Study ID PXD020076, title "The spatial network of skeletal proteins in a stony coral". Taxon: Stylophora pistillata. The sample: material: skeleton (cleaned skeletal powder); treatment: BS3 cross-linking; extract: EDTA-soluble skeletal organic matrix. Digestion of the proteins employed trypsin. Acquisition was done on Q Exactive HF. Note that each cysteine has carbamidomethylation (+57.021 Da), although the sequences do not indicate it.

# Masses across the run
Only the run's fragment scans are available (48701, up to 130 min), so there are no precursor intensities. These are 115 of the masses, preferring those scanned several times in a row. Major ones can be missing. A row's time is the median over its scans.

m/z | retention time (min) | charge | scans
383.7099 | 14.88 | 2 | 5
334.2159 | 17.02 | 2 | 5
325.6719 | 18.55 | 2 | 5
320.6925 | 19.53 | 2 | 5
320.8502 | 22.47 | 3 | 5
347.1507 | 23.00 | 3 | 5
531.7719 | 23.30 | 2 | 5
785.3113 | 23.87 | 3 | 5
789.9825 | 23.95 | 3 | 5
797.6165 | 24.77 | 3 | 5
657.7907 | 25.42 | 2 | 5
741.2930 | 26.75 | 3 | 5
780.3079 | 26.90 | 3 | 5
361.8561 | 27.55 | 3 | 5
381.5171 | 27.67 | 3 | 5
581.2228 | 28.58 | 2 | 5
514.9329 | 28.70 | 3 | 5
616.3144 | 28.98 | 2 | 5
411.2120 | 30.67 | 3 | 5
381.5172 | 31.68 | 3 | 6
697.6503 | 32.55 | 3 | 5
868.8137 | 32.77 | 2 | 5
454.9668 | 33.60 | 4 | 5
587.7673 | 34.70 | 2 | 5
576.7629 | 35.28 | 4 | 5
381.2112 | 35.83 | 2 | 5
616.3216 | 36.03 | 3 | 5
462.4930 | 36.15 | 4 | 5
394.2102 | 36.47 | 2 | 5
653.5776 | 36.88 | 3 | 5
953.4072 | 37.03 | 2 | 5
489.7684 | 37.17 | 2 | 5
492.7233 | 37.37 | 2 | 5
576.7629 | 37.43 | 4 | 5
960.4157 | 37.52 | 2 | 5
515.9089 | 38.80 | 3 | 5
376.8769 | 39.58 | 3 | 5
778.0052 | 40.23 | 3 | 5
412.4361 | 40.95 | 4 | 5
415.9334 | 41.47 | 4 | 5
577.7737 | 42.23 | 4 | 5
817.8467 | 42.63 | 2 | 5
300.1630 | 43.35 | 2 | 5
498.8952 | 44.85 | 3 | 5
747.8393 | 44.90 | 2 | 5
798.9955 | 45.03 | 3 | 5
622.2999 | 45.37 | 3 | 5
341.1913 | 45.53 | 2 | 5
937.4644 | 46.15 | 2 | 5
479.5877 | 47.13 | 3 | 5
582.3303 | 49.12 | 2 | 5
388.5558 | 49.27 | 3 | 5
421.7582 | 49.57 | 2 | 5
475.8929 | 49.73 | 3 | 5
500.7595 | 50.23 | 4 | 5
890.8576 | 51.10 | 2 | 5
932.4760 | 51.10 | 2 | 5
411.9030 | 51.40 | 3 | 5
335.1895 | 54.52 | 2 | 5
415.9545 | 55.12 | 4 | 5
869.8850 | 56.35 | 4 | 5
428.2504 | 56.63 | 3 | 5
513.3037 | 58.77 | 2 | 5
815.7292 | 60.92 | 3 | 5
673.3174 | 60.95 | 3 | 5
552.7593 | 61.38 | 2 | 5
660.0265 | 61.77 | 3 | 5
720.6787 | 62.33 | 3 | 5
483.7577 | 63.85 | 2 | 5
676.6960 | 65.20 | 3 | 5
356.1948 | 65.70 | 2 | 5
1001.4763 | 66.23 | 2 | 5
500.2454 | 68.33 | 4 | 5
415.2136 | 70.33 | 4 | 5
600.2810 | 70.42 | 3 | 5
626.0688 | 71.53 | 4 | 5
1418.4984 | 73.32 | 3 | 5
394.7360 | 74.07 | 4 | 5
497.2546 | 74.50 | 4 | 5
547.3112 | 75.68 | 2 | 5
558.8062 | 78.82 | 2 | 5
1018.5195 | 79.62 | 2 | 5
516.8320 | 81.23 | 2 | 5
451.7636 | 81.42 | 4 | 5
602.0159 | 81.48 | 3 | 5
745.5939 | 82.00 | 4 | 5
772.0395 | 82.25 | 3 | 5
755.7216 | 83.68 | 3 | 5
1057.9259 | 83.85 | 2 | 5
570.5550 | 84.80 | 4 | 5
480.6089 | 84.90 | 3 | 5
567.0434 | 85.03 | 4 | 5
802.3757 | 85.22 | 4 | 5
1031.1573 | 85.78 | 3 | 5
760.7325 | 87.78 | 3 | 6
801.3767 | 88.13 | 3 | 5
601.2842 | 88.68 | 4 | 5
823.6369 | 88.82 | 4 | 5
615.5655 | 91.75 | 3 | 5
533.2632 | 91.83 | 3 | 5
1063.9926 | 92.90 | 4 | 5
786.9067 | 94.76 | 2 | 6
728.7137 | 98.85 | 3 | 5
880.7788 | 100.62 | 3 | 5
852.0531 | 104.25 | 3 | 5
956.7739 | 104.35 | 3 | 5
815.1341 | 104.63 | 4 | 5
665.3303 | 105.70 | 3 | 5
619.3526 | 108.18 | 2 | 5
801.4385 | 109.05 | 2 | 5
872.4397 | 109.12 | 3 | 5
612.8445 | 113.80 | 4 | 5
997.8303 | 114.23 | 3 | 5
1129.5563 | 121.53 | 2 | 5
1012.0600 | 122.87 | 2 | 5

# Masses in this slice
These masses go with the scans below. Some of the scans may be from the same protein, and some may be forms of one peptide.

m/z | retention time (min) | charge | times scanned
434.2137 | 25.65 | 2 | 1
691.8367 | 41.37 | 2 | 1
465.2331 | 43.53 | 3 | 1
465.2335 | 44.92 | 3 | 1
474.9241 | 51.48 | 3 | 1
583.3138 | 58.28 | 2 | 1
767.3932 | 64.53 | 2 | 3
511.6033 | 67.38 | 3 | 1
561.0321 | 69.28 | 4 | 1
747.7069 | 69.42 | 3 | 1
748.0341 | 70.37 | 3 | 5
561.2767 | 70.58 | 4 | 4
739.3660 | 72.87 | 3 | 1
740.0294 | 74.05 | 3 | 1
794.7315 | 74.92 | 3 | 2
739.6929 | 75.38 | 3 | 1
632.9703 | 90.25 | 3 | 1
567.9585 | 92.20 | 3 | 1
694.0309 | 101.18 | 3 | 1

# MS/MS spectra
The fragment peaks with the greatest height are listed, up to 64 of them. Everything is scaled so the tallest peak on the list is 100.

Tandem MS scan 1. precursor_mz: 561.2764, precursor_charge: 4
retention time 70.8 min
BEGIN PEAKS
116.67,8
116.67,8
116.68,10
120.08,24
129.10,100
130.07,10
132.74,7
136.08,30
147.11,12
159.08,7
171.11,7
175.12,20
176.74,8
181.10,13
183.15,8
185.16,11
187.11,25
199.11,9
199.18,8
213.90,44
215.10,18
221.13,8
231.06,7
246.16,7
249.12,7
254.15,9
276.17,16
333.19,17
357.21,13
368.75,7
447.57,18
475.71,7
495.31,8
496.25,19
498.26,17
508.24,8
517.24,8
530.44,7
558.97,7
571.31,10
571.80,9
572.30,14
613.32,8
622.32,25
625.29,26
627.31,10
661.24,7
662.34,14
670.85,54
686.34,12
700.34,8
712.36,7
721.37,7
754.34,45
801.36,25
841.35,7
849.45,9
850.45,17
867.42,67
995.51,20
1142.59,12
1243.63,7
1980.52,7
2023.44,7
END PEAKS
Assigned peaks: y1 at 175.12, y2 at 246.16, y3 at 333.19, y4 at 496.25, y5 at 625.29, y6 at 754.34, y7 at 867.42, y8 at 995.51, y8^2 at 498.26, y9 at 1142.59, y9^2 at 571.80, y10 at 1243.63, y10^2 at 622.32, y11^2 at 670.85, y11^3 at 447.57, y12^2 at 721.37, b3 at 357.21, b5 at 571.31, b6 at 686.34, b7 at 801.36, y10-H2O^2 at 613.32, y11-NH3^2 at 662.34, y12-H2O^2 at 712.36, int(SA) at 159.08, int(TP-CO) at 171.11, int(TP-H2O) at 181.10, int(DV-CO) at 187.11, int(TP) at 199.11, int(DV) at 215.10, int(TF-CO) at 221.13, int(N(+0.98)D) at 231.06, int(TF) at 249.12, int(FK) at 276.17, imm(F) at 120.08, imm(Y) at 136.08
Match: LKDVN(+0.98)DDTPTFKLEEYSAR
How sure: 95%
Alternatives: n/a
Protein: Protocadherin Fat 4 (FAT4, A0A2B4T2G2)

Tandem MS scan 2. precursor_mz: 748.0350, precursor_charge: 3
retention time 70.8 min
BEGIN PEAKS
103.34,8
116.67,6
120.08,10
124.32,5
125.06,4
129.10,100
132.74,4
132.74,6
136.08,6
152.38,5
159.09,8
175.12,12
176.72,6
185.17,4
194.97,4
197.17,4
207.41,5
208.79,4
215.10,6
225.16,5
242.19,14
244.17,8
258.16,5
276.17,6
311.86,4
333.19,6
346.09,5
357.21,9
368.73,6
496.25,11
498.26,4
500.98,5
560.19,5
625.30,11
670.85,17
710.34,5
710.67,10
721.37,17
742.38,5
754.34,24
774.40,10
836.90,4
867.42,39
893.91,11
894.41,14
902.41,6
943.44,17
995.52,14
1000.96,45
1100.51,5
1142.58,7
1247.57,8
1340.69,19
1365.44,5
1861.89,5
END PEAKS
The same neutral mass as scan 1, in a different charge state and at about the same time. Recurring here: that scan's y5, y6, y7, y8, y8^2, y9, y11^2 and y12^2.
Assigned peaks: y1 at 175.12, y3 at 333.19, y4 at 496.25, y5 at 625.30, y6 at 754.34, y7 at 867.42, y8 at 995.52, y8^2 at 498.26, y9 at 1142.58, y11 at 1340.69, y11^2 at 670.85, y12^2 at 721.37, y15^2 at 893.91, y17^2 at 1000.96, y18^3 at 710.34, b2 at 242.19, b3 at 357.21, b8 at 902.41, b10 at 1100.51, b11 at 1247.57, b2-NH3 at 225.16, int(DV) at 215.10, int(FK) at 276.17, int(N(+0.98)DD) at 346.09, imm(F) at 120.08, imm(Y) at 136.08, y18^3 M+1 at 710.67, y15^2 M+1 at 894.41
Match: LKDVN(+0.98)DDTPTFKLEEYSAR
How sure: 85%
Alternatives: n/a
Protein: Protocadherin Fat 4 (FAT4, A0A2B4T2G2)

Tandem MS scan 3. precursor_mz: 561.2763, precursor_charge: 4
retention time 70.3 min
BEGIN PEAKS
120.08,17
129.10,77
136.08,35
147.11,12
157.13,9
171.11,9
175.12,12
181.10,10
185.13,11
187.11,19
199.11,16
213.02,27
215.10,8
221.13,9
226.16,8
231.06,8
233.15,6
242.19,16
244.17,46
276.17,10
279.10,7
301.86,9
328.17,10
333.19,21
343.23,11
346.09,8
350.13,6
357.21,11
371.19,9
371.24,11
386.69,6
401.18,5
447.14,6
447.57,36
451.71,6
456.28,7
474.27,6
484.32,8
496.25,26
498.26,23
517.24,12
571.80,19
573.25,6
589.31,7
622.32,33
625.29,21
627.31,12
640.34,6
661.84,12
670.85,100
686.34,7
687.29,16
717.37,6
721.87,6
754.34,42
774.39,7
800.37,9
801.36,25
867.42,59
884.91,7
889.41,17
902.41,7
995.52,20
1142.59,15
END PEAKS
Same precursor as scan 1. Shared peaks include scan 1's y7, y8, y8^2, y9, y9^2, y10^2, y11^2 and y11^3.
Assigned peaks: y1 at 175.12, y3 at 333.19, y4 at 496.25, y5 at 625.29, y6 at 754.34, y7 at 867.42, y8 at 995.52, y8^2 at 498.26, y9 at 1142.59, y9^2 at 571.80, y10^2 at 622.32, y11^2 at 670.85, y11^3 at 447.57, b2 at 242.19, b3 at 357.21, b4 at 456.28, b6 at 686.34, b7 at 801.36, b7^2 at 401.18, b8 at 902.41, b8^2 at 451.71, y11-H2O^2 at 661.84, y15-H2O^2 at 884.91, int(TP-CO) at 171.11, int(TP-H2O) at 181.10, int(DV-CO) at 187.11, int(TP) at 199.11, int(DV) at 215.10, int(N(+0.98)D) at 231.06, int(FK) at 276.17, int(N(+0.98)DD) at 346.09, int(N(+0.98)DDT) at 447.14, int(PTFK) at 474.27, imm(F) at 120.08, imm(Y) at 136.08
Match: LKDVN(+0.98)DDTPTFKLEEYSAR
How sure: 95%
Alternatives: n/a
Protein: Protocadherin Fat 4 (FAT4, A0A2B4T2G2)

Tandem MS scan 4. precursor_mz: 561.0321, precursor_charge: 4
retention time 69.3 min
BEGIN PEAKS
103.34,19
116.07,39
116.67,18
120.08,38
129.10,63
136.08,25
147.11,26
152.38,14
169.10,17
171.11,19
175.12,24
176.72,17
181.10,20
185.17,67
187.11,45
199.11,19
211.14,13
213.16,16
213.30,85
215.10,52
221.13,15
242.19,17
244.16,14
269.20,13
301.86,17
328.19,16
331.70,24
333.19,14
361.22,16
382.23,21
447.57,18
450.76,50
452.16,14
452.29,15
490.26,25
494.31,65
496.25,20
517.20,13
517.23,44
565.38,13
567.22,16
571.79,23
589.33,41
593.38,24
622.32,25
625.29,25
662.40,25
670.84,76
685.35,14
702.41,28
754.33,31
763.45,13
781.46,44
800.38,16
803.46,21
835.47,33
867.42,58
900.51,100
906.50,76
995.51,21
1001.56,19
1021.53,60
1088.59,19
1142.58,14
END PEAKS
Relative to scan 3, the neutral mass is about 0.98 Da lighter. Shared peaks include that scan's y6, y7, y8, y9, y9^2, y10^2, y11^2 and y11^3. Shifted by that mass: that scan's b6 to 685.35, b7 to 800.38.
Assigned peaks: y1 at 175.12, y3 at 333.19, y4 at 496.25, y5 at 625.29, y6 at 754.33, y7 at 867.42, y8 at 995.51, y9 at 1142.58, y9^2 at 571.79, y10^2 at 622.32, y11^2 at 670.84, y11^3 at 447.57, b2 at 242.19, b6 at 685.35, b7 at 800.38, imm(F) at 120.08, imm(Y) at 136.08
Match: LKDVNDDTPTFKLEEYSAR
How sure: 99%
Alternatives: n/a
Protein: Protocadherin Fat 4 (FAT4, A0A2B4T2G2)

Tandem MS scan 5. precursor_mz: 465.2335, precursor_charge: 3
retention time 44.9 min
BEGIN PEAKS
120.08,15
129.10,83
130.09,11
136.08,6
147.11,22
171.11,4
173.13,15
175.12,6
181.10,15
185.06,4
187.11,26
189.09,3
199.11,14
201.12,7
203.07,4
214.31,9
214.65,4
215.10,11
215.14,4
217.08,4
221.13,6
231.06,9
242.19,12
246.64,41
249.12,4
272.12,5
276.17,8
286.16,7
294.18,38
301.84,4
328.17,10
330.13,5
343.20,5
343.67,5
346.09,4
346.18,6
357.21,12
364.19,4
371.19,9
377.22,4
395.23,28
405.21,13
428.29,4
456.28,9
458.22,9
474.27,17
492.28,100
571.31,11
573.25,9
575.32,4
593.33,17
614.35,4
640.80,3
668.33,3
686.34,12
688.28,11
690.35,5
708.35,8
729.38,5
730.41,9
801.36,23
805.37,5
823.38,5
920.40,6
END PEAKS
Relative to scan 3, this peptide measures about 848.40 Da lighter. The peaks in common include scan 3's b2, b3, b4, b6 and b7. Moved by the same mass, divided by the ion's charge: scan 3's y9 to 294.18 (y2 here), y11^2 to 246.64 (y4^2 here).
Assigned peaks: y1 at 147.11, y2 at 294.18, y3 at 395.23, y4 at 492.28, y4^2 at 246.64, y5 at 593.33, y6 at 708.35, y7 at 823.38, y11^2 at 640.80, b2 at 242.19, b3 at 357.21, b4 at 456.28, b5 at 571.31, b5^2 at 286.16, b6 at 686.34, b6^2 at 343.67, b7 at 801.36, y1-H2O at 129.10, y1-NH3 at 130.09, y2-H2O at 276.17, y3-H2O at 377.22, y4-H2O at 474.27, y5-H2O at 575.32, y6-H2O at 690.35, y7-H2O at 805.37, y8-H2O at 920.40, b6-H2O at 668.33, a4 at 428.29, int(TP-CO) at 171.11, int(TP-H2O) at 181.10, int(DV-CO) at 187.11, int(DT-CO) at 189.09, int(TP) at 199.11, int(N(+0.98)D-CO) at 203.07, int(DV) at 215.10, int(DT) at 217.08, int(TF-CO) at 221.13, int(N(+0.98)D) at 231.06, int(TF) at 249.12, int(PTF-H2O) at 328.17, int(DVN(+0.98)) at 330.13, int(KDV) at 343.20, int(N(+0.98)DD) at 346.09, int(PTF) at 346.18, int(KDVN(+0.98)) at 458.22, imm(F) at 120.08
Match: LKDVN(+0.98)DDTPTFK
How sure: 99%
Alternatives: n/a
Protein: Protocadherin Fat 4 (FAT4, A0A2B4T2G2)

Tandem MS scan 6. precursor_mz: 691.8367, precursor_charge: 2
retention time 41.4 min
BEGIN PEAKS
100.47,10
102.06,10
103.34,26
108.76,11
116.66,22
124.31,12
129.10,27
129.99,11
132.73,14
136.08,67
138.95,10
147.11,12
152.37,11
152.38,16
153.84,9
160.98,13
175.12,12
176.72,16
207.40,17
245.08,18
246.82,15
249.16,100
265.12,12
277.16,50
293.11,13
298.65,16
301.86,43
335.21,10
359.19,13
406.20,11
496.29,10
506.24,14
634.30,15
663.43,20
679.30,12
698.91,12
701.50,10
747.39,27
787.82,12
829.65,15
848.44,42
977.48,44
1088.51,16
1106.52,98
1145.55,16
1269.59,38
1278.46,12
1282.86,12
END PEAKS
Assigned peaks: y1 at 147.11, y4 at 506.24, y5 at 634.30, y6 at 747.39, y7 at 848.44, y8 at 977.48, y9 at 1106.52, y10 at 1269.59, b2 at 277.16, b3 at 406.20, y1-H2O at 129.10, y3-H2O at 359.19, y9-H2O at 1088.51, a2 at 249.16, int(YE-CO) at 265.12, int(YE) at 293.11, imm(E) at 102.06, imm(Y) at 136.08
Match: IYEETIQEETK
How sure: 99%
Alternatives: n/a
Protein: Protocadherin Fat 4 (FAT4, A0A2B4T2G2)

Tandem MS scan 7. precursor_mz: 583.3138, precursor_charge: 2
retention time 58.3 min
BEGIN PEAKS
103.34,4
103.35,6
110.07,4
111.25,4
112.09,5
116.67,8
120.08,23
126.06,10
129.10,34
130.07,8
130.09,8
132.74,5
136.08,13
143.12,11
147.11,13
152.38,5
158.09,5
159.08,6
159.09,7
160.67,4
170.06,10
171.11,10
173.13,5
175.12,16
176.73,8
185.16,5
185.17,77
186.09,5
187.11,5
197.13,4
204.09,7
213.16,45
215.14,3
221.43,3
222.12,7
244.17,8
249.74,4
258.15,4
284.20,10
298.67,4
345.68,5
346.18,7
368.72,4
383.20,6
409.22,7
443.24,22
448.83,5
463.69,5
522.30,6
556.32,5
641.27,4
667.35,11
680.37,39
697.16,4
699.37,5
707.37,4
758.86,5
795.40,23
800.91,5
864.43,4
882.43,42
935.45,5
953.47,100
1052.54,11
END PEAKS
Assigned peaks: y1 at 175.12, y3 at 409.22, y4 at 522.30, y6 at 680.37, y7 at 795.40, y8 at 882.43, y9 at 953.47, y10 at 1052.54, b2 at 213.16, b3 at 284.20, y1-NH3 at 158.09, y9-H2O at 935.45, a2 at 185.17, int(VA-CO) at 143.12, int(AS) at 159.08, int(VA) at 171.11, int(TI-H2O) at 197.13, int(TI) at 215.14, int(VAS) at 258.15, imm(R-NH3) at 112.09, imm(F) at 120.08
Match: IVASN(+0.98)GTIFSR
How sure: 99%
Alternatives: n/a
Protein: Protocadherin Fat 4 (FAT4, A0A2B4T2G2)

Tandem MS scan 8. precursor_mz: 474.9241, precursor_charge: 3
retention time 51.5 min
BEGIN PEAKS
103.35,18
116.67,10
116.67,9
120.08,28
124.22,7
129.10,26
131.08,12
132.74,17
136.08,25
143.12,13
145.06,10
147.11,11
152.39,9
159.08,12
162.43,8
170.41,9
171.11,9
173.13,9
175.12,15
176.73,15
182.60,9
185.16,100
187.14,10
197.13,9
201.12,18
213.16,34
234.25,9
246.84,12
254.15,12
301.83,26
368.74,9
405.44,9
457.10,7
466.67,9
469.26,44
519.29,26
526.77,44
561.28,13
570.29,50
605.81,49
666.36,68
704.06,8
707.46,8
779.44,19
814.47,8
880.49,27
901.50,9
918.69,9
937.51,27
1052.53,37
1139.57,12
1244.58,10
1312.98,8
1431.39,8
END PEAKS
Relative to scan 7, the neutral mass is about 257.14 Da heavier. Shared peaks include scan 7's b2. Moved by the same mass: that scan's y3 to 666.36 (y5 here), y4 to 779.44 (y6 here), y6 to 937.51 (y8 here), y7 to 1052.53 (y9 here), y8 to 1139.57 (y10 here).
Assigned peaks: y1 at 147.11, y4 at 519.29, y5 at 666.36, y6 at 779.44, y7 at 880.49, y8 at 937.51, y8^2 at 469.26, y9 at 1052.53, y9^2 at 526.77, y10 at 1139.57, y10^2 at 570.29, y11^2 at 605.81, b2 at 213.16, y1-H2O at 129.10, y10-H2O^2 at 561.28, a2 at 185.16, int(AS-CO) at 131.08, int(VA-CO) at 143.12, int(AS) at 159.08, int(VA) at 171.11, imm(F) at 120.08
Match: IVASN(+0.98)GTIFSREK
How sure: 99%
Alternatives: n/a
Protein: Protocadherin Fat 4 (FAT4, A0A2B4T2G2)

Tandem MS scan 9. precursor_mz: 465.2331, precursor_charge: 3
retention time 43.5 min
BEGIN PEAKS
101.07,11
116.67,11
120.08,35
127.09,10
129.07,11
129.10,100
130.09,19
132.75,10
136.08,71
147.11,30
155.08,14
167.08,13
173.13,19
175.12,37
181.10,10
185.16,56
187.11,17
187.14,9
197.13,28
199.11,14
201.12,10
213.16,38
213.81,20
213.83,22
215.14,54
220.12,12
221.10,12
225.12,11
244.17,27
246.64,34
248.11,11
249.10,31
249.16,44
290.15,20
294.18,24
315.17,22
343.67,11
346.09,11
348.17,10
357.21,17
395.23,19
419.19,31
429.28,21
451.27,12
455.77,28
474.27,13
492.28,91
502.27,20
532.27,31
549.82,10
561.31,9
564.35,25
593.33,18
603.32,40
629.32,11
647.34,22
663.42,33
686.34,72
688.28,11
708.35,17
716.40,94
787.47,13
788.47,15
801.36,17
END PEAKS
The same precursor as scan 5. Shared peaks include scan 5's b7, y1, y2, y3, y4, y4^2, y5 and y6.
Assigned peaks: y1 at 147.11, y2 at 294.18, y3 at 395.23, y4 at 492.28, y4^2 at 246.64, y5 at 593.33, y6 at 708.35, b3 at 357.21, b6^2 at 343.67, b7 at 801.36, y1-H2O at 129.10, y1-NH3 at 130.09, y4-H2O at 474.27, int(N(+0.98)DD) at 346.09, imm(F) at 120.08
Match: LKDVN(+0.98)DDTPTFK
How sure: 95%
Alternatives: n/a
Protein: Protocadherin Fat 4 (FAT4, A0A2B4T2G2)

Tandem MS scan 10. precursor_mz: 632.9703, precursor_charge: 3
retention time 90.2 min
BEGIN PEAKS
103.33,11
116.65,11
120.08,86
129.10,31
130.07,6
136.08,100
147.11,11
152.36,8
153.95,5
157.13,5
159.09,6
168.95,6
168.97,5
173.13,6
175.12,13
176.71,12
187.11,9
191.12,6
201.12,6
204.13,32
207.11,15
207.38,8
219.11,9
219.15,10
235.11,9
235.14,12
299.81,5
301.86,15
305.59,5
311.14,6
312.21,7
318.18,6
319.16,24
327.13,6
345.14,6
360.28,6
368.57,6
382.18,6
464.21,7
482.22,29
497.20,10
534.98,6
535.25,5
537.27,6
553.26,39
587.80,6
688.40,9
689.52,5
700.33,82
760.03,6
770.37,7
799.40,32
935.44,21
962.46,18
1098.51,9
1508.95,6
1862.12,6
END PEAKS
Assigned peaks: y1 at 147.11, y2 at 204.13, y3 at 319.16, y4 at 482.22, y5 at 553.26, y6 at 700.33, y7 at 799.40, y8 at 962.46, b8 at 935.44, b9 at 1098.51, y1-H2O at 129.10, y2-NH3 at 187.11, y4-H2O at 464.21, y5-H2O at 535.25, b7-H2O at 770.37, int(TV-CO) at 173.13, int(FA-CO) at 191.12, int(TV) at 201.12, int(SF-CO) at 207.11, int(FA) at 219.11, int(SF) at 235.11, int(FY) at 311.14, int(VFA) at 318.18, int(DQT-H2O) at 327.13, int(DQT) at 345.14, int(FAY) at 382.18, int(FAYD) at 497.20, imm(F) at 120.08, imm(Y) at 136.08
Match: EKDQTVSFYVFAYDGK
How sure: 98%
Alternatives: n/a
Protein: Protocadherin Fat 4 (FAT4, A0A2B4T2G2)

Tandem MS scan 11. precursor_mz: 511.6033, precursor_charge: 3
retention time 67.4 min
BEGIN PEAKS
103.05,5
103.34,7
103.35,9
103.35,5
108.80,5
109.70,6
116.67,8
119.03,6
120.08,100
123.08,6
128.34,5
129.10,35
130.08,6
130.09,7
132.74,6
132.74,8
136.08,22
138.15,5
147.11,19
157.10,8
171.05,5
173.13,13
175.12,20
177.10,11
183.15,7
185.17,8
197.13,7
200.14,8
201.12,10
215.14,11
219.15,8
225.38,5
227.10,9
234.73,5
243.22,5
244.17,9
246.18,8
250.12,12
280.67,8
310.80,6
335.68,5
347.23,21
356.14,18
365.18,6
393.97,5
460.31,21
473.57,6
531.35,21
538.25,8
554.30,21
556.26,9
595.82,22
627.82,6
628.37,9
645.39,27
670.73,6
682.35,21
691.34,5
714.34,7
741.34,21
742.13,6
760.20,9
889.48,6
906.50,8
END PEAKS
Assigned peaks: y1 at 147.11, y2 at 246.18, y3 at 347.23, y4 at 460.31, y5 at 531.35, y6 at 645.39, y9 at 906.50, b2 at 197.13, b5 at 556.26, b8 at 741.34, y1-H2O at 129.10, y1-NH3 at 130.09, y6-NH3 at 628.37, y9-NH3 at 889.48, b5-H2O at 538.25, int(PEE) at 356.14, imm(F) at 120.08
Match: VPEETAGGFNAITVK
How sure: 99%
Alternatives: n/a
Protein: Protocadherin Fat 4 (FAT4, A0A2B4T2G2)

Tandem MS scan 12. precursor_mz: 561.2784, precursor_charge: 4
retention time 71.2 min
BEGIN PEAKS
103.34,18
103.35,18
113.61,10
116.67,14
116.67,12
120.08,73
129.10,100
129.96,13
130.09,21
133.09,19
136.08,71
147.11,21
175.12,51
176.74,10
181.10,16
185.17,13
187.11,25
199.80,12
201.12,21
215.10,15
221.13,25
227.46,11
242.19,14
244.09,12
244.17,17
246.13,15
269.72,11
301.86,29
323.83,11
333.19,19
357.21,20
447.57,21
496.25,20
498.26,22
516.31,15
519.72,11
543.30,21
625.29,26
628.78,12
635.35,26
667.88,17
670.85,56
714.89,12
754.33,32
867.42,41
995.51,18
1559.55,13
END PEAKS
The same neutral mass as scan 2, in a different charge state and at about the same time. The peaks in common include scan 2's y3, y4, y5, y6, y7, y8, y8^2 and y11^2.
Assigned peaks: y1 at 175.12, y3 at 333.19, y4 at 496.25, y5 at 625.29, y6 at 754.33, y7 at 867.42, y8 at 995.51, y8^2 at 498.26, y11^2 at 670.85, y11^3 at 447.57, b2 at 242.19, b3 at 357.21, int(DV-CO) at 187.11, int(DV) at 215.10, imm(F) at 120.08, imm(Y) at 136.08
Match: LKDVN(+0.98)DDTPTFKLEEYSAR
How sure: 85%
Alternatives: n/a
Protein: Protocadherin Fat 4 (FAT4, A0A2B4T2G2)

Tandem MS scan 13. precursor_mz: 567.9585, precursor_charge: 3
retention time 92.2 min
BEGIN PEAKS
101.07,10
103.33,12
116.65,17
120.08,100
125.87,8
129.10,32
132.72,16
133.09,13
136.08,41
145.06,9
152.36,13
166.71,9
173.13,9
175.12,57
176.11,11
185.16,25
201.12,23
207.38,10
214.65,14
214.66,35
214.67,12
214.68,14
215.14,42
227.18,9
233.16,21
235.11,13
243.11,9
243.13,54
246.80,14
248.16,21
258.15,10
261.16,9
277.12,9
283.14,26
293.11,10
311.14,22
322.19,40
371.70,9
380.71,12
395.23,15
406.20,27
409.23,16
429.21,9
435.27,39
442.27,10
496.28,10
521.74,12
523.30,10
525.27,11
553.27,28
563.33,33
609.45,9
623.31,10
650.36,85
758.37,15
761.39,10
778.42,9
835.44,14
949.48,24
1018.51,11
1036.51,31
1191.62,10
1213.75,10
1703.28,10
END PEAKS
Assigned peaks: y1 at 175.12, y2 at 322.19, y3 at 435.27, y4 at 563.33, y5 at 650.36, y6 at 778.42, y7 at 835.44, y9 at 949.48, y10 at 1036.51, b2 at 243.13, b3 at 406.20, b4 at 553.27, y6-NH3 at 761.39, y6-H2O^2 at 380.71, y10-H2O at 1018.51, a2 at 215.14, a4 at 525.27, int(SG) at 145.06, int(IS-CO) at 173.13, int(IS) at 201.12, int(FI-CO) at 233.16, int(GGQ) at 243.11, int(ISG) at 258.15, int(FI) at 261.16, int(YF-CO) at 283.14, int(EY) at 293.11, int(YF) at 311.14, imm(Q) at 101.07, imm(F) at 120.08, imm(Y) at 136.08
Match: LEYFISGGGQSQLFR
How sure: 99%
Alternatives: n/a
Protein: Protocadherin Fat 4 (FAT4, A0A2B4T2G2)

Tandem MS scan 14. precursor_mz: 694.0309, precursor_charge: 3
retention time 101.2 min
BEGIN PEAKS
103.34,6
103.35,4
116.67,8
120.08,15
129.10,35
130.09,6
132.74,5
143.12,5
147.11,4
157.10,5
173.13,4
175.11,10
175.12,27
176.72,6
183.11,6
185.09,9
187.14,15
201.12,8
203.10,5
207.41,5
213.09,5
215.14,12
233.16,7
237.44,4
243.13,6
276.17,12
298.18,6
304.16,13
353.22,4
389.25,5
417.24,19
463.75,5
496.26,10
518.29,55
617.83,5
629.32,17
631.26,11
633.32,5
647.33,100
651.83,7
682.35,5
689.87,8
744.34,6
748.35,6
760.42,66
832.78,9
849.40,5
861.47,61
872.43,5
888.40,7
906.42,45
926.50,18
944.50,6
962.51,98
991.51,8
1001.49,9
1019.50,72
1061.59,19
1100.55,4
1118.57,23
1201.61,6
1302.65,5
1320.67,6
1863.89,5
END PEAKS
Assigned peaks: y1 at 175.12, y2 at 304.16, y3 at 417.24, y4 at 518.29, y5 at 647.33, y6 at 760.42, y7 at 861.47, y8 at 962.51, y9 at 1061.59, b2 at 276.17, b3 at 389.25, b5 at 633.32, b6 at 748.35, b7 at 849.40, b8 at 906.42, b9 at 1019.50, b10 at 1118.57, b12 at 1320.67, y5-H2O at 629.32, y8-H2O at 944.50, b8-H2O at 888.40, b9-H2O at 1001.49, b10-H2O at 1100.55, b11-H2O at 1201.61, b12-H2O at 1302.65, b12-H2O^2 at 651.83, a9 at 991.51, int(VT-CO) at 173.13, int(TT-CO) at 175.11, int(VT-H2O) at 183.11, int(TT-H2O) at 185.09, int(TL-CO) at 187.14, int(VT) at 201.12, int(TT) at 203.10, int(TL) at 215.14, int(LE) at 243.13, imm(F) at 120.08
Match: FKIDQ(+0.98)DTGLVTTLETLER
How sure: 95%
Alternatives: n/a
Protein: Protocadherin Fat 4 (FAT4, A0A2B4T2G2)

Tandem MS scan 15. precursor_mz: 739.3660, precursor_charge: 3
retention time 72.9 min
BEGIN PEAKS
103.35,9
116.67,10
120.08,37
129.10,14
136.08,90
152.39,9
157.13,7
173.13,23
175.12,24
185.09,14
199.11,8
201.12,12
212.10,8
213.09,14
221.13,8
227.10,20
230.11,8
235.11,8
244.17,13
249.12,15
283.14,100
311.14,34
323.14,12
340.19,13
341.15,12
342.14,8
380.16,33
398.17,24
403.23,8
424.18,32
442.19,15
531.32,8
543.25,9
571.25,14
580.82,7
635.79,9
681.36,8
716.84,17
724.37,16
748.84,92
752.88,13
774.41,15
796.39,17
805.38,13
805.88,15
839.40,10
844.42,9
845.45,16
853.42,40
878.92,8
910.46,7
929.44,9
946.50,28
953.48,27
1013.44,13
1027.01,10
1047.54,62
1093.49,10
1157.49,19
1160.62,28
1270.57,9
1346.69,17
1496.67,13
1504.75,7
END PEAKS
Assigned peaks: y1 at 175.12, y3 at 403.23, y4 at 531.32, y6 at 774.41, y7 at 845.45, y8 at 946.50, y9 at 1047.54, y10 at 1160.62, y10^2 at 580.82, y12 at 1346.69, y13^2 at 724.37, y14 at 1504.75, y14^2 at 752.88, y15^2 at 796.39, y16^2 at 853.42, y18^2 at 953.48, y19^2 at 1027.01, b2 at 311.14, b3 at 398.17, y16-H2O^2 at 844.42, b3-H2O at 380.16, a2 at 283.14, int(SI-CO) at 173.13, int(SI) at 201.12, int(FS) at 235.11, imm(F) at 120.08, imm(Y) at 136.08
Match: YFSINSGTGEITTANEKLDR
How sure: 99%
Alternatives: n/a
Protein: Protocadherin Fat 4 (FAT4, A0A2B4T2G2)

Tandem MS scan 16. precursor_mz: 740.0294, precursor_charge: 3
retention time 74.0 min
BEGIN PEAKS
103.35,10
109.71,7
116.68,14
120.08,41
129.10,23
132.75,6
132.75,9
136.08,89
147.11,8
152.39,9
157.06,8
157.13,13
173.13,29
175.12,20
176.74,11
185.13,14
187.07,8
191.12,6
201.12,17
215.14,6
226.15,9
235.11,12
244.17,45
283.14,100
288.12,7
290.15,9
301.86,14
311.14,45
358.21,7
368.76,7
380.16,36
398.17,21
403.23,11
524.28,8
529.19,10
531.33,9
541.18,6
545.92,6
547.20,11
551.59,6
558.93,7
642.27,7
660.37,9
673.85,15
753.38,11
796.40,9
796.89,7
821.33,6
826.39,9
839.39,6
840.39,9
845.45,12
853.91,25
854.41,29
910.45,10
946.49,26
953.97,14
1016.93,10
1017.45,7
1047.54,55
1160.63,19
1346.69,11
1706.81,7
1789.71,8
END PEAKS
Assigned peaks: y1 at 175.12, y2 at 290.15, y3 at 403.23, y4 at 531.33, y5 at 660.37, y7 at 845.45, y8 at 946.49, y9 at 1047.54, y9^2 at 524.28, y10 at 1160.63, y12 at 1346.69, y12^2 at 673.85, y15^2 at 796.40, y16 at 1706.81, y16^2 at 853.91, y17^2 at 910.45, y18^2 at 953.97, b2 at 311.14, b3 at 398.17, b3-H2O at 380.16, a2 at 283.14, int(SI-CO) at 173.13, int(GE) at 187.07, int(SI) at 201.12, int(IT) at 215.14, int(FS) at 235.11, int(TGE) at 288.12, imm(F) at 120.08, imm(Y) at 136.08, y16^2 M+1 at 854.41
Match: YFSIN(+0.98)SGTGEITTANEKLDR at M+1
How sure: 90%
Alternatives: n/a
Protein: Protocadherin Fat 4 (FAT4, A0A2B4T2G2)

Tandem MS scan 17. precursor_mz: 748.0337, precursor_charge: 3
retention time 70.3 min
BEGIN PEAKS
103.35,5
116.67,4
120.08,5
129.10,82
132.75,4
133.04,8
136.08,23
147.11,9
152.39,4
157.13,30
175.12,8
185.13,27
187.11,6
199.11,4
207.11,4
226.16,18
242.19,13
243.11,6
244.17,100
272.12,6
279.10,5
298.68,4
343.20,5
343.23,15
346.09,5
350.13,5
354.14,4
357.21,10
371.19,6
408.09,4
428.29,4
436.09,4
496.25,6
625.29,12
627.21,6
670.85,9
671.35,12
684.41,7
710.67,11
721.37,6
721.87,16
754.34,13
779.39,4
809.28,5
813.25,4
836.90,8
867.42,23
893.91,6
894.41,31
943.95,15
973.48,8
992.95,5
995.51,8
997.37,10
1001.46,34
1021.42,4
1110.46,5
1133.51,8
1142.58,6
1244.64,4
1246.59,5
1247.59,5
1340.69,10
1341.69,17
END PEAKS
Same neutral mass as scan 1, in a different charge state. The peaks in common include scan 1's y4, y5, y6, y7, y8, y9, y11^2 and y12^2.
Assigned peaks: y1 at 175.12, y4 at 496.25, y5 at 625.29, y6 at 754.34, y7 at 867.42, y8 at 995.51, y9 at 1142.58, y11 at 1340.69, y11^2 at 670.85, y12^2 at 721.37, y15^2 at 893.91, b2 at 242.19, b3 at 357.21, b11 at 1247.59, int(KDV) at 343.20, int(N(+0.98)DD) at 346.09, imm(F) at 120.08, imm(Y) at 136.08, y11^2 M+1 at 671.35
Match: LKDVN(+0.98)DDTPTFKLEEYSAR
How sure: 80%
Alternatives: n/a
Protein: Protocadherin Fat 4 (FAT4, A0A2B4T2G2), if the peptide is right

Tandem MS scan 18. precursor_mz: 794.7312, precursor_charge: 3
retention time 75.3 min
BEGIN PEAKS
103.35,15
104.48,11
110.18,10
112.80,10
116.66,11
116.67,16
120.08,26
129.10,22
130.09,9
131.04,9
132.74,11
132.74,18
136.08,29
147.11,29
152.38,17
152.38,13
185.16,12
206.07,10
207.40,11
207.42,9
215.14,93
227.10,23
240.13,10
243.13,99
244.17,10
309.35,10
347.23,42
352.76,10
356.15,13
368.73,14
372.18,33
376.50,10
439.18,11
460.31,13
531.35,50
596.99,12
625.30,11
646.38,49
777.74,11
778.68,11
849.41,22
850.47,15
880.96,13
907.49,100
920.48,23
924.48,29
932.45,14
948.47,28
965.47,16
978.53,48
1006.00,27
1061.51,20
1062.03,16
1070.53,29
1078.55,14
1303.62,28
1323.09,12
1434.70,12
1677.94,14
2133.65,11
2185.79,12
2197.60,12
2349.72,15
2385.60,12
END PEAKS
Compared with scan 11, the neutral mass is about 849.38 Da heavier. The peaks in common include scan 11's y1, y3, y4 and y5.
Assigned peaks: y1 at 147.11, y3 at 347.23, y4 at 460.31, y5 at 531.35, y6 at 646.38, y8 at 850.47, y9 at 907.49, y10 at 978.53, y14 at 1434.70, y17^2 at 880.96, y18^2 at 924.48, y19^2 at 1006.00, y20^2 at 1070.53, b2 at 243.13, b3 at 372.18, b7 at 849.41, b8 at 948.47, b11 at 1303.62, y1-H2O at 129.10, y1-NH3 at 130.09, y20-NH3^2 at 1062.03, a2 at 215.14, a8 at 920.48, int(PE) at 227.10, int(PEE) at 356.15, imm(F) at 120.08, imm(Y) at 136.08
Match: LEEYSARVPEETAGGFN(+0.98)AITVK
How sure: 99%
Alternatives: n/a
Protein: Protocadherin Fat 4 (FAT4, A0A2B4T2G2)

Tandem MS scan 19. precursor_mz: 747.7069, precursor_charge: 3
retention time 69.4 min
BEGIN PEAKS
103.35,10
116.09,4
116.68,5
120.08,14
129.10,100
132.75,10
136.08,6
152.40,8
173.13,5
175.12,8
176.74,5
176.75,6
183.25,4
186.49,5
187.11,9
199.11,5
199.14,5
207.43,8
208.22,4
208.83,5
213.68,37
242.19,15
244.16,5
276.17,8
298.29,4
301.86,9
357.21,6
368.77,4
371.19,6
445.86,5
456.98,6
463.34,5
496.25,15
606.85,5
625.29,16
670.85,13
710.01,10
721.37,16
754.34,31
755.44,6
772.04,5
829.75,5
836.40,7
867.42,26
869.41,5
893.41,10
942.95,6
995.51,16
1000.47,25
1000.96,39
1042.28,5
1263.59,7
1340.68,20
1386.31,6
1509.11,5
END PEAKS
Same neutral mass as scan 4, at another charge and at about the same time. Shared peaks include scan 4's b2, y1, y4, y5, y6, y7, y8 and y11^2.
Assigned peaks: y1 at 175.12, y4 at 496.25, y5 at 625.29, y6 at 754.34, y7 at 867.42, y8 at 995.51, y11 at 1340.68, y11^2 at 670.85, y12^2 at 721.37, y14^2 at 836.40, y15^2 at 893.41, y16^2 at 942.95, y17^2 at 1000.47, y18^3 at 710.01, b2 at 242.19, b3 at 357.21, imm(F) at 120.08, imm(Y) at 136.08, y17^2 M+1 at 1000.96
Match: LKDVNDDTPTFKLEEYSAR
How sure: 99%
Alternatives: n/a
Protein: Protocadherin Fat 4 (FAT4, A0A2B4T2G2)

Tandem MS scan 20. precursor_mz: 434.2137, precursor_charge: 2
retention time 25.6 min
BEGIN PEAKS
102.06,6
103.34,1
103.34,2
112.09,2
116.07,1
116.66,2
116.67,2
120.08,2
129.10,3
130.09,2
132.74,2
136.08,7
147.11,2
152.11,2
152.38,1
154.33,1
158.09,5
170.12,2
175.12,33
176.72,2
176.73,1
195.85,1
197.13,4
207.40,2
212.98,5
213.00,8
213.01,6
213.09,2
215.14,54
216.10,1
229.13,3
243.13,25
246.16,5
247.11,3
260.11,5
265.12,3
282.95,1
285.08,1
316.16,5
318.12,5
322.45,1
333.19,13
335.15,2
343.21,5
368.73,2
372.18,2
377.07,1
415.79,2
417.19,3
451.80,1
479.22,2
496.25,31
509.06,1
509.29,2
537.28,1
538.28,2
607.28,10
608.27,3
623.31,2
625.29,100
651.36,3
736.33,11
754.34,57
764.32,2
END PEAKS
Against scan 19, this peptide measures about 1373.69 Da lighter. Shared peaks include scan 19's y1, y4, y5 and y6.
Assigned peaks: y1 at 175.12, y2 at 246.16, y3 at 333.19, y4 at 496.25, y5 at 625.29, y6 at 754.34, b2 at 243.13, b3 at 372.18, y1-NH3 at 158.09, y2-NH3 at 229.13, y3-NH3 at 316.16, y4-NH3 at 479.22, y5-H2O at 607.28, y5-NH3 at 608.27, y6-H2O at 736.33, a2 at 215.14, imm(E) at 102.06, imm(R-NH3) at 112.09, imm(Y) at 136.08
Match: LEEYSAR
How sure: 99%
Alternatives: n/a
Protein: Protocadherin Fat 4 (FAT4, A0A2B4T2G2)

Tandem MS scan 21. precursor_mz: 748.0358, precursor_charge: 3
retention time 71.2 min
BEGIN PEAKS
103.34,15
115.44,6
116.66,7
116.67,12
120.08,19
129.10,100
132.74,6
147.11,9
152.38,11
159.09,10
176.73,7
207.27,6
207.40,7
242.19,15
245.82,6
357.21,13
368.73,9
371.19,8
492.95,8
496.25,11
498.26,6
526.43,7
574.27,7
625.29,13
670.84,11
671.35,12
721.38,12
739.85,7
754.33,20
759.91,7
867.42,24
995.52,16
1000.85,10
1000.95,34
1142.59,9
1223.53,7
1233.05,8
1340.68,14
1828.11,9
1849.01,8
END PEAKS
Same neutral mass as scan 12, in a different charge state and at about the same time. Recurring here: that scan's b3, y4, y5, y6, y7, y8, y8^2 and y11^2.
Assigned peaks: y4 at 496.25, y5 at 625.29, y6 at 754.33, y7 at 867.42, y8 at 995.52, y8^2 at 498.26, y9 at 1142.59, y11 at 1340.68, y11^2 at 670.84, y12^2 at 721.38, y17^2 at 1000.95, b2 at 242.19, b3 at 357.21, imm(F) at 120.08, y11^2 M+1 at 671.35
Match: LKDVN(+0.98)DDTPTFKLEEYSAR
How sure: 90%
Alternatives: n/a
Protein: Protocadherin Fat 4 (FAT4, A0A2B4T2G2)

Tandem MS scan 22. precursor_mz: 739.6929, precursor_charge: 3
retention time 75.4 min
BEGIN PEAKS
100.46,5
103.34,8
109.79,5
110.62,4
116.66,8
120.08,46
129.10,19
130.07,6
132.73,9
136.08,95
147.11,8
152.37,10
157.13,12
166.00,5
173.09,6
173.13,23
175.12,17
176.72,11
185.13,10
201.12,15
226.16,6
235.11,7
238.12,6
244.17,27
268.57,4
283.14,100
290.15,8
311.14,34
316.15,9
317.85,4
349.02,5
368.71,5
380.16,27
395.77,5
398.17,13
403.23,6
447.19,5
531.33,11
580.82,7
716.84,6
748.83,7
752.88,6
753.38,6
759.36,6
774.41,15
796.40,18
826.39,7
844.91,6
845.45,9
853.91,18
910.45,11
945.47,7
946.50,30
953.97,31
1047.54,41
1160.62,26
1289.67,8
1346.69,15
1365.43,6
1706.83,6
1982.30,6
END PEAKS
Compared with scan 15, this peptide measures about 0.98 Da heavier. The peaks in common include that scan's y7, y8, y9, y10, y10^2, y12, y14^2 and y15^2. Moved by the same mass, divided by the ion's charge: scan 15's y16^2 to 853.91, y18^2 to 953.97.
Assigned peaks: y1 at 175.12, y2 at 290.15, y3 at 403.23, y4 at 531.33, y6 at 774.41, y7 at 845.45, y8 at 946.50, y9 at 1047.54, y10 at 1160.62, y10^2 at 580.82, y11 at 1289.67, y12 at 1346.69, y14^2 at 752.88, y15^2 at 796.40, y16 at 1706.83, y16^2 at 853.91, y17^2 at 910.45, y18^2 at 953.97, b2 at 311.14, b3 at 398.17, y16-H2O^2 at 844.91, y18-NH3^2 at 945.47, b3-H2O at 380.16, a2 at 283.14, int(TA) at 173.09, int(SI-CO) at 173.13, int(SI) at 201.12, int(FS) at 235.11, int(SIN(+0.98)) at 316.15, imm(F) at 120.08, imm(Y) at 136.08, y14^2 M+1 at 753.38
Match: YFSIN(+0.98)SGTGEITTANEKLDR
How sure: 99%
Alternatives: n/a
Protein: Protocadherin Fat 4 (FAT4, A0A2B4T2G2)

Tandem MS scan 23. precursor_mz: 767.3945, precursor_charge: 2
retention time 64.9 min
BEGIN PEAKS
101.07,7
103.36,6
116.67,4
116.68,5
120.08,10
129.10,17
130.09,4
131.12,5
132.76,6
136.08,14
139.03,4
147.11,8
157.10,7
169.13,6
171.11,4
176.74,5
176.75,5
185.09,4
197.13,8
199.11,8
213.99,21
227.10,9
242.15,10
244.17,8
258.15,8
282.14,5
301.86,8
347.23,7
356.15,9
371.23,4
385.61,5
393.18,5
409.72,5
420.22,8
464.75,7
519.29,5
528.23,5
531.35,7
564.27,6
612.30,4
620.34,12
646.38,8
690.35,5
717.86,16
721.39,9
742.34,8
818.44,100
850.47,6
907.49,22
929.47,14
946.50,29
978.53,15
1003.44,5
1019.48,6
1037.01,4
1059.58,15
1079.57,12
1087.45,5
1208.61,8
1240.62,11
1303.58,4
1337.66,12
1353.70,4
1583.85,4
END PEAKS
Compared with scan 11, this peptide measures about 0.99 Da heavier. The peaks in common include that scan's b2, y1, y3 and y5. Shifted by that mass: scan 11's y6 to 646.38, y9 to 907.49.
Assigned peaks: y1 at 147.11, y3 at 347.23, y5 at 531.35, y6 at 646.38, y8 at 850.47, y9 at 907.49, y10 at 978.53, y11 at 1079.57, y12 at 1208.61, y13 at 1337.66, y14^2 at 717.86, b2 at 197.13, b10 at 1003.44, y1-H2O at 129.10, y1-NH3 at 130.09, a2 at 169.13, int(PEE) at 356.15, int(PEETA) at 528.23, imm(F) at 120.08
Match: VPEETAGGFN(+0.98)AITVK
How sure: 99%
Alternatives: n/a
Protein: Protocadherin Fat 4 (FAT4, A0A2B4T2G2)

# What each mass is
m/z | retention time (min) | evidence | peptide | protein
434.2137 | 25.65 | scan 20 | LEEYSAR | FAT4
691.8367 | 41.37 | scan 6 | IYEETIQEETK | FAT4
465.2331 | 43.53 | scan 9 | LKDVN(+0.98)DDTPTFK | FAT4
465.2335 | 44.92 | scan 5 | LKDVN(+0.98)DDTPTFK | FAT4
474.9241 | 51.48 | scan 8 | IVASN(+0.98)GTIFSREK | FAT4
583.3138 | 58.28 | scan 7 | IVASN(+0.98)GTIFSR | FAT4
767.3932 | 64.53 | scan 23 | VPEETAGGFN(+0.98)AITVK | FAT4
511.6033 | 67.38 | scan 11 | VPEETAGGFNAITVK | FAT4
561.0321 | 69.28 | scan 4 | LKDVNDDTPTFKLEEYSAR | FAT4
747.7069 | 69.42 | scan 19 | LKDVNDDTPTFKLEEYSAR | FAT4
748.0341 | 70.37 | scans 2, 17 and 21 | LKDVN(+0.98)DDTPTFKLEEYSAR | FAT4
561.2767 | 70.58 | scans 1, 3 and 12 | LKDVN(+0.98)DDTPTFKLEEYSAR | FAT4
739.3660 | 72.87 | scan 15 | YFSINSGTGEITTANEKLDR | FAT4
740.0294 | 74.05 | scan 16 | YFSIN(+0.98)SGTGEITTANEKLDR at M+1 | FAT4
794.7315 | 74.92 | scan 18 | LEEYSARVPEETAGGFN(+0.98)AITVK | FAT4
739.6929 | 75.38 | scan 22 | YFSIN(+0.98)SGTGEITTANEKLDR | FAT4
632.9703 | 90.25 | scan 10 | EKDQTVSFYVFAYDGK | FAT4
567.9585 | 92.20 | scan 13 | LEYFISGGGQSQLFR | FAT4
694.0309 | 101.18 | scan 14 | FKIDQ(+0.98)DTGLVTTLETLER | FAT4

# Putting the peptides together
- Scans 1, 2, 3, 4, 5, 6, 7, 8, 9, 10, 11, 12, 13, 14, 15, 16, 18, 19, 20, 21, 22 and 23: 12 peptides of Protocadherin Fat 4 (FAT4, A0A2B4T2G2). These scans cover residues 2523-2556, 2580-2592, 2670-2684, 2746-2756, 2789-2824 and 2892-2909 of its 4500 residues. Scan 17 may belong here too.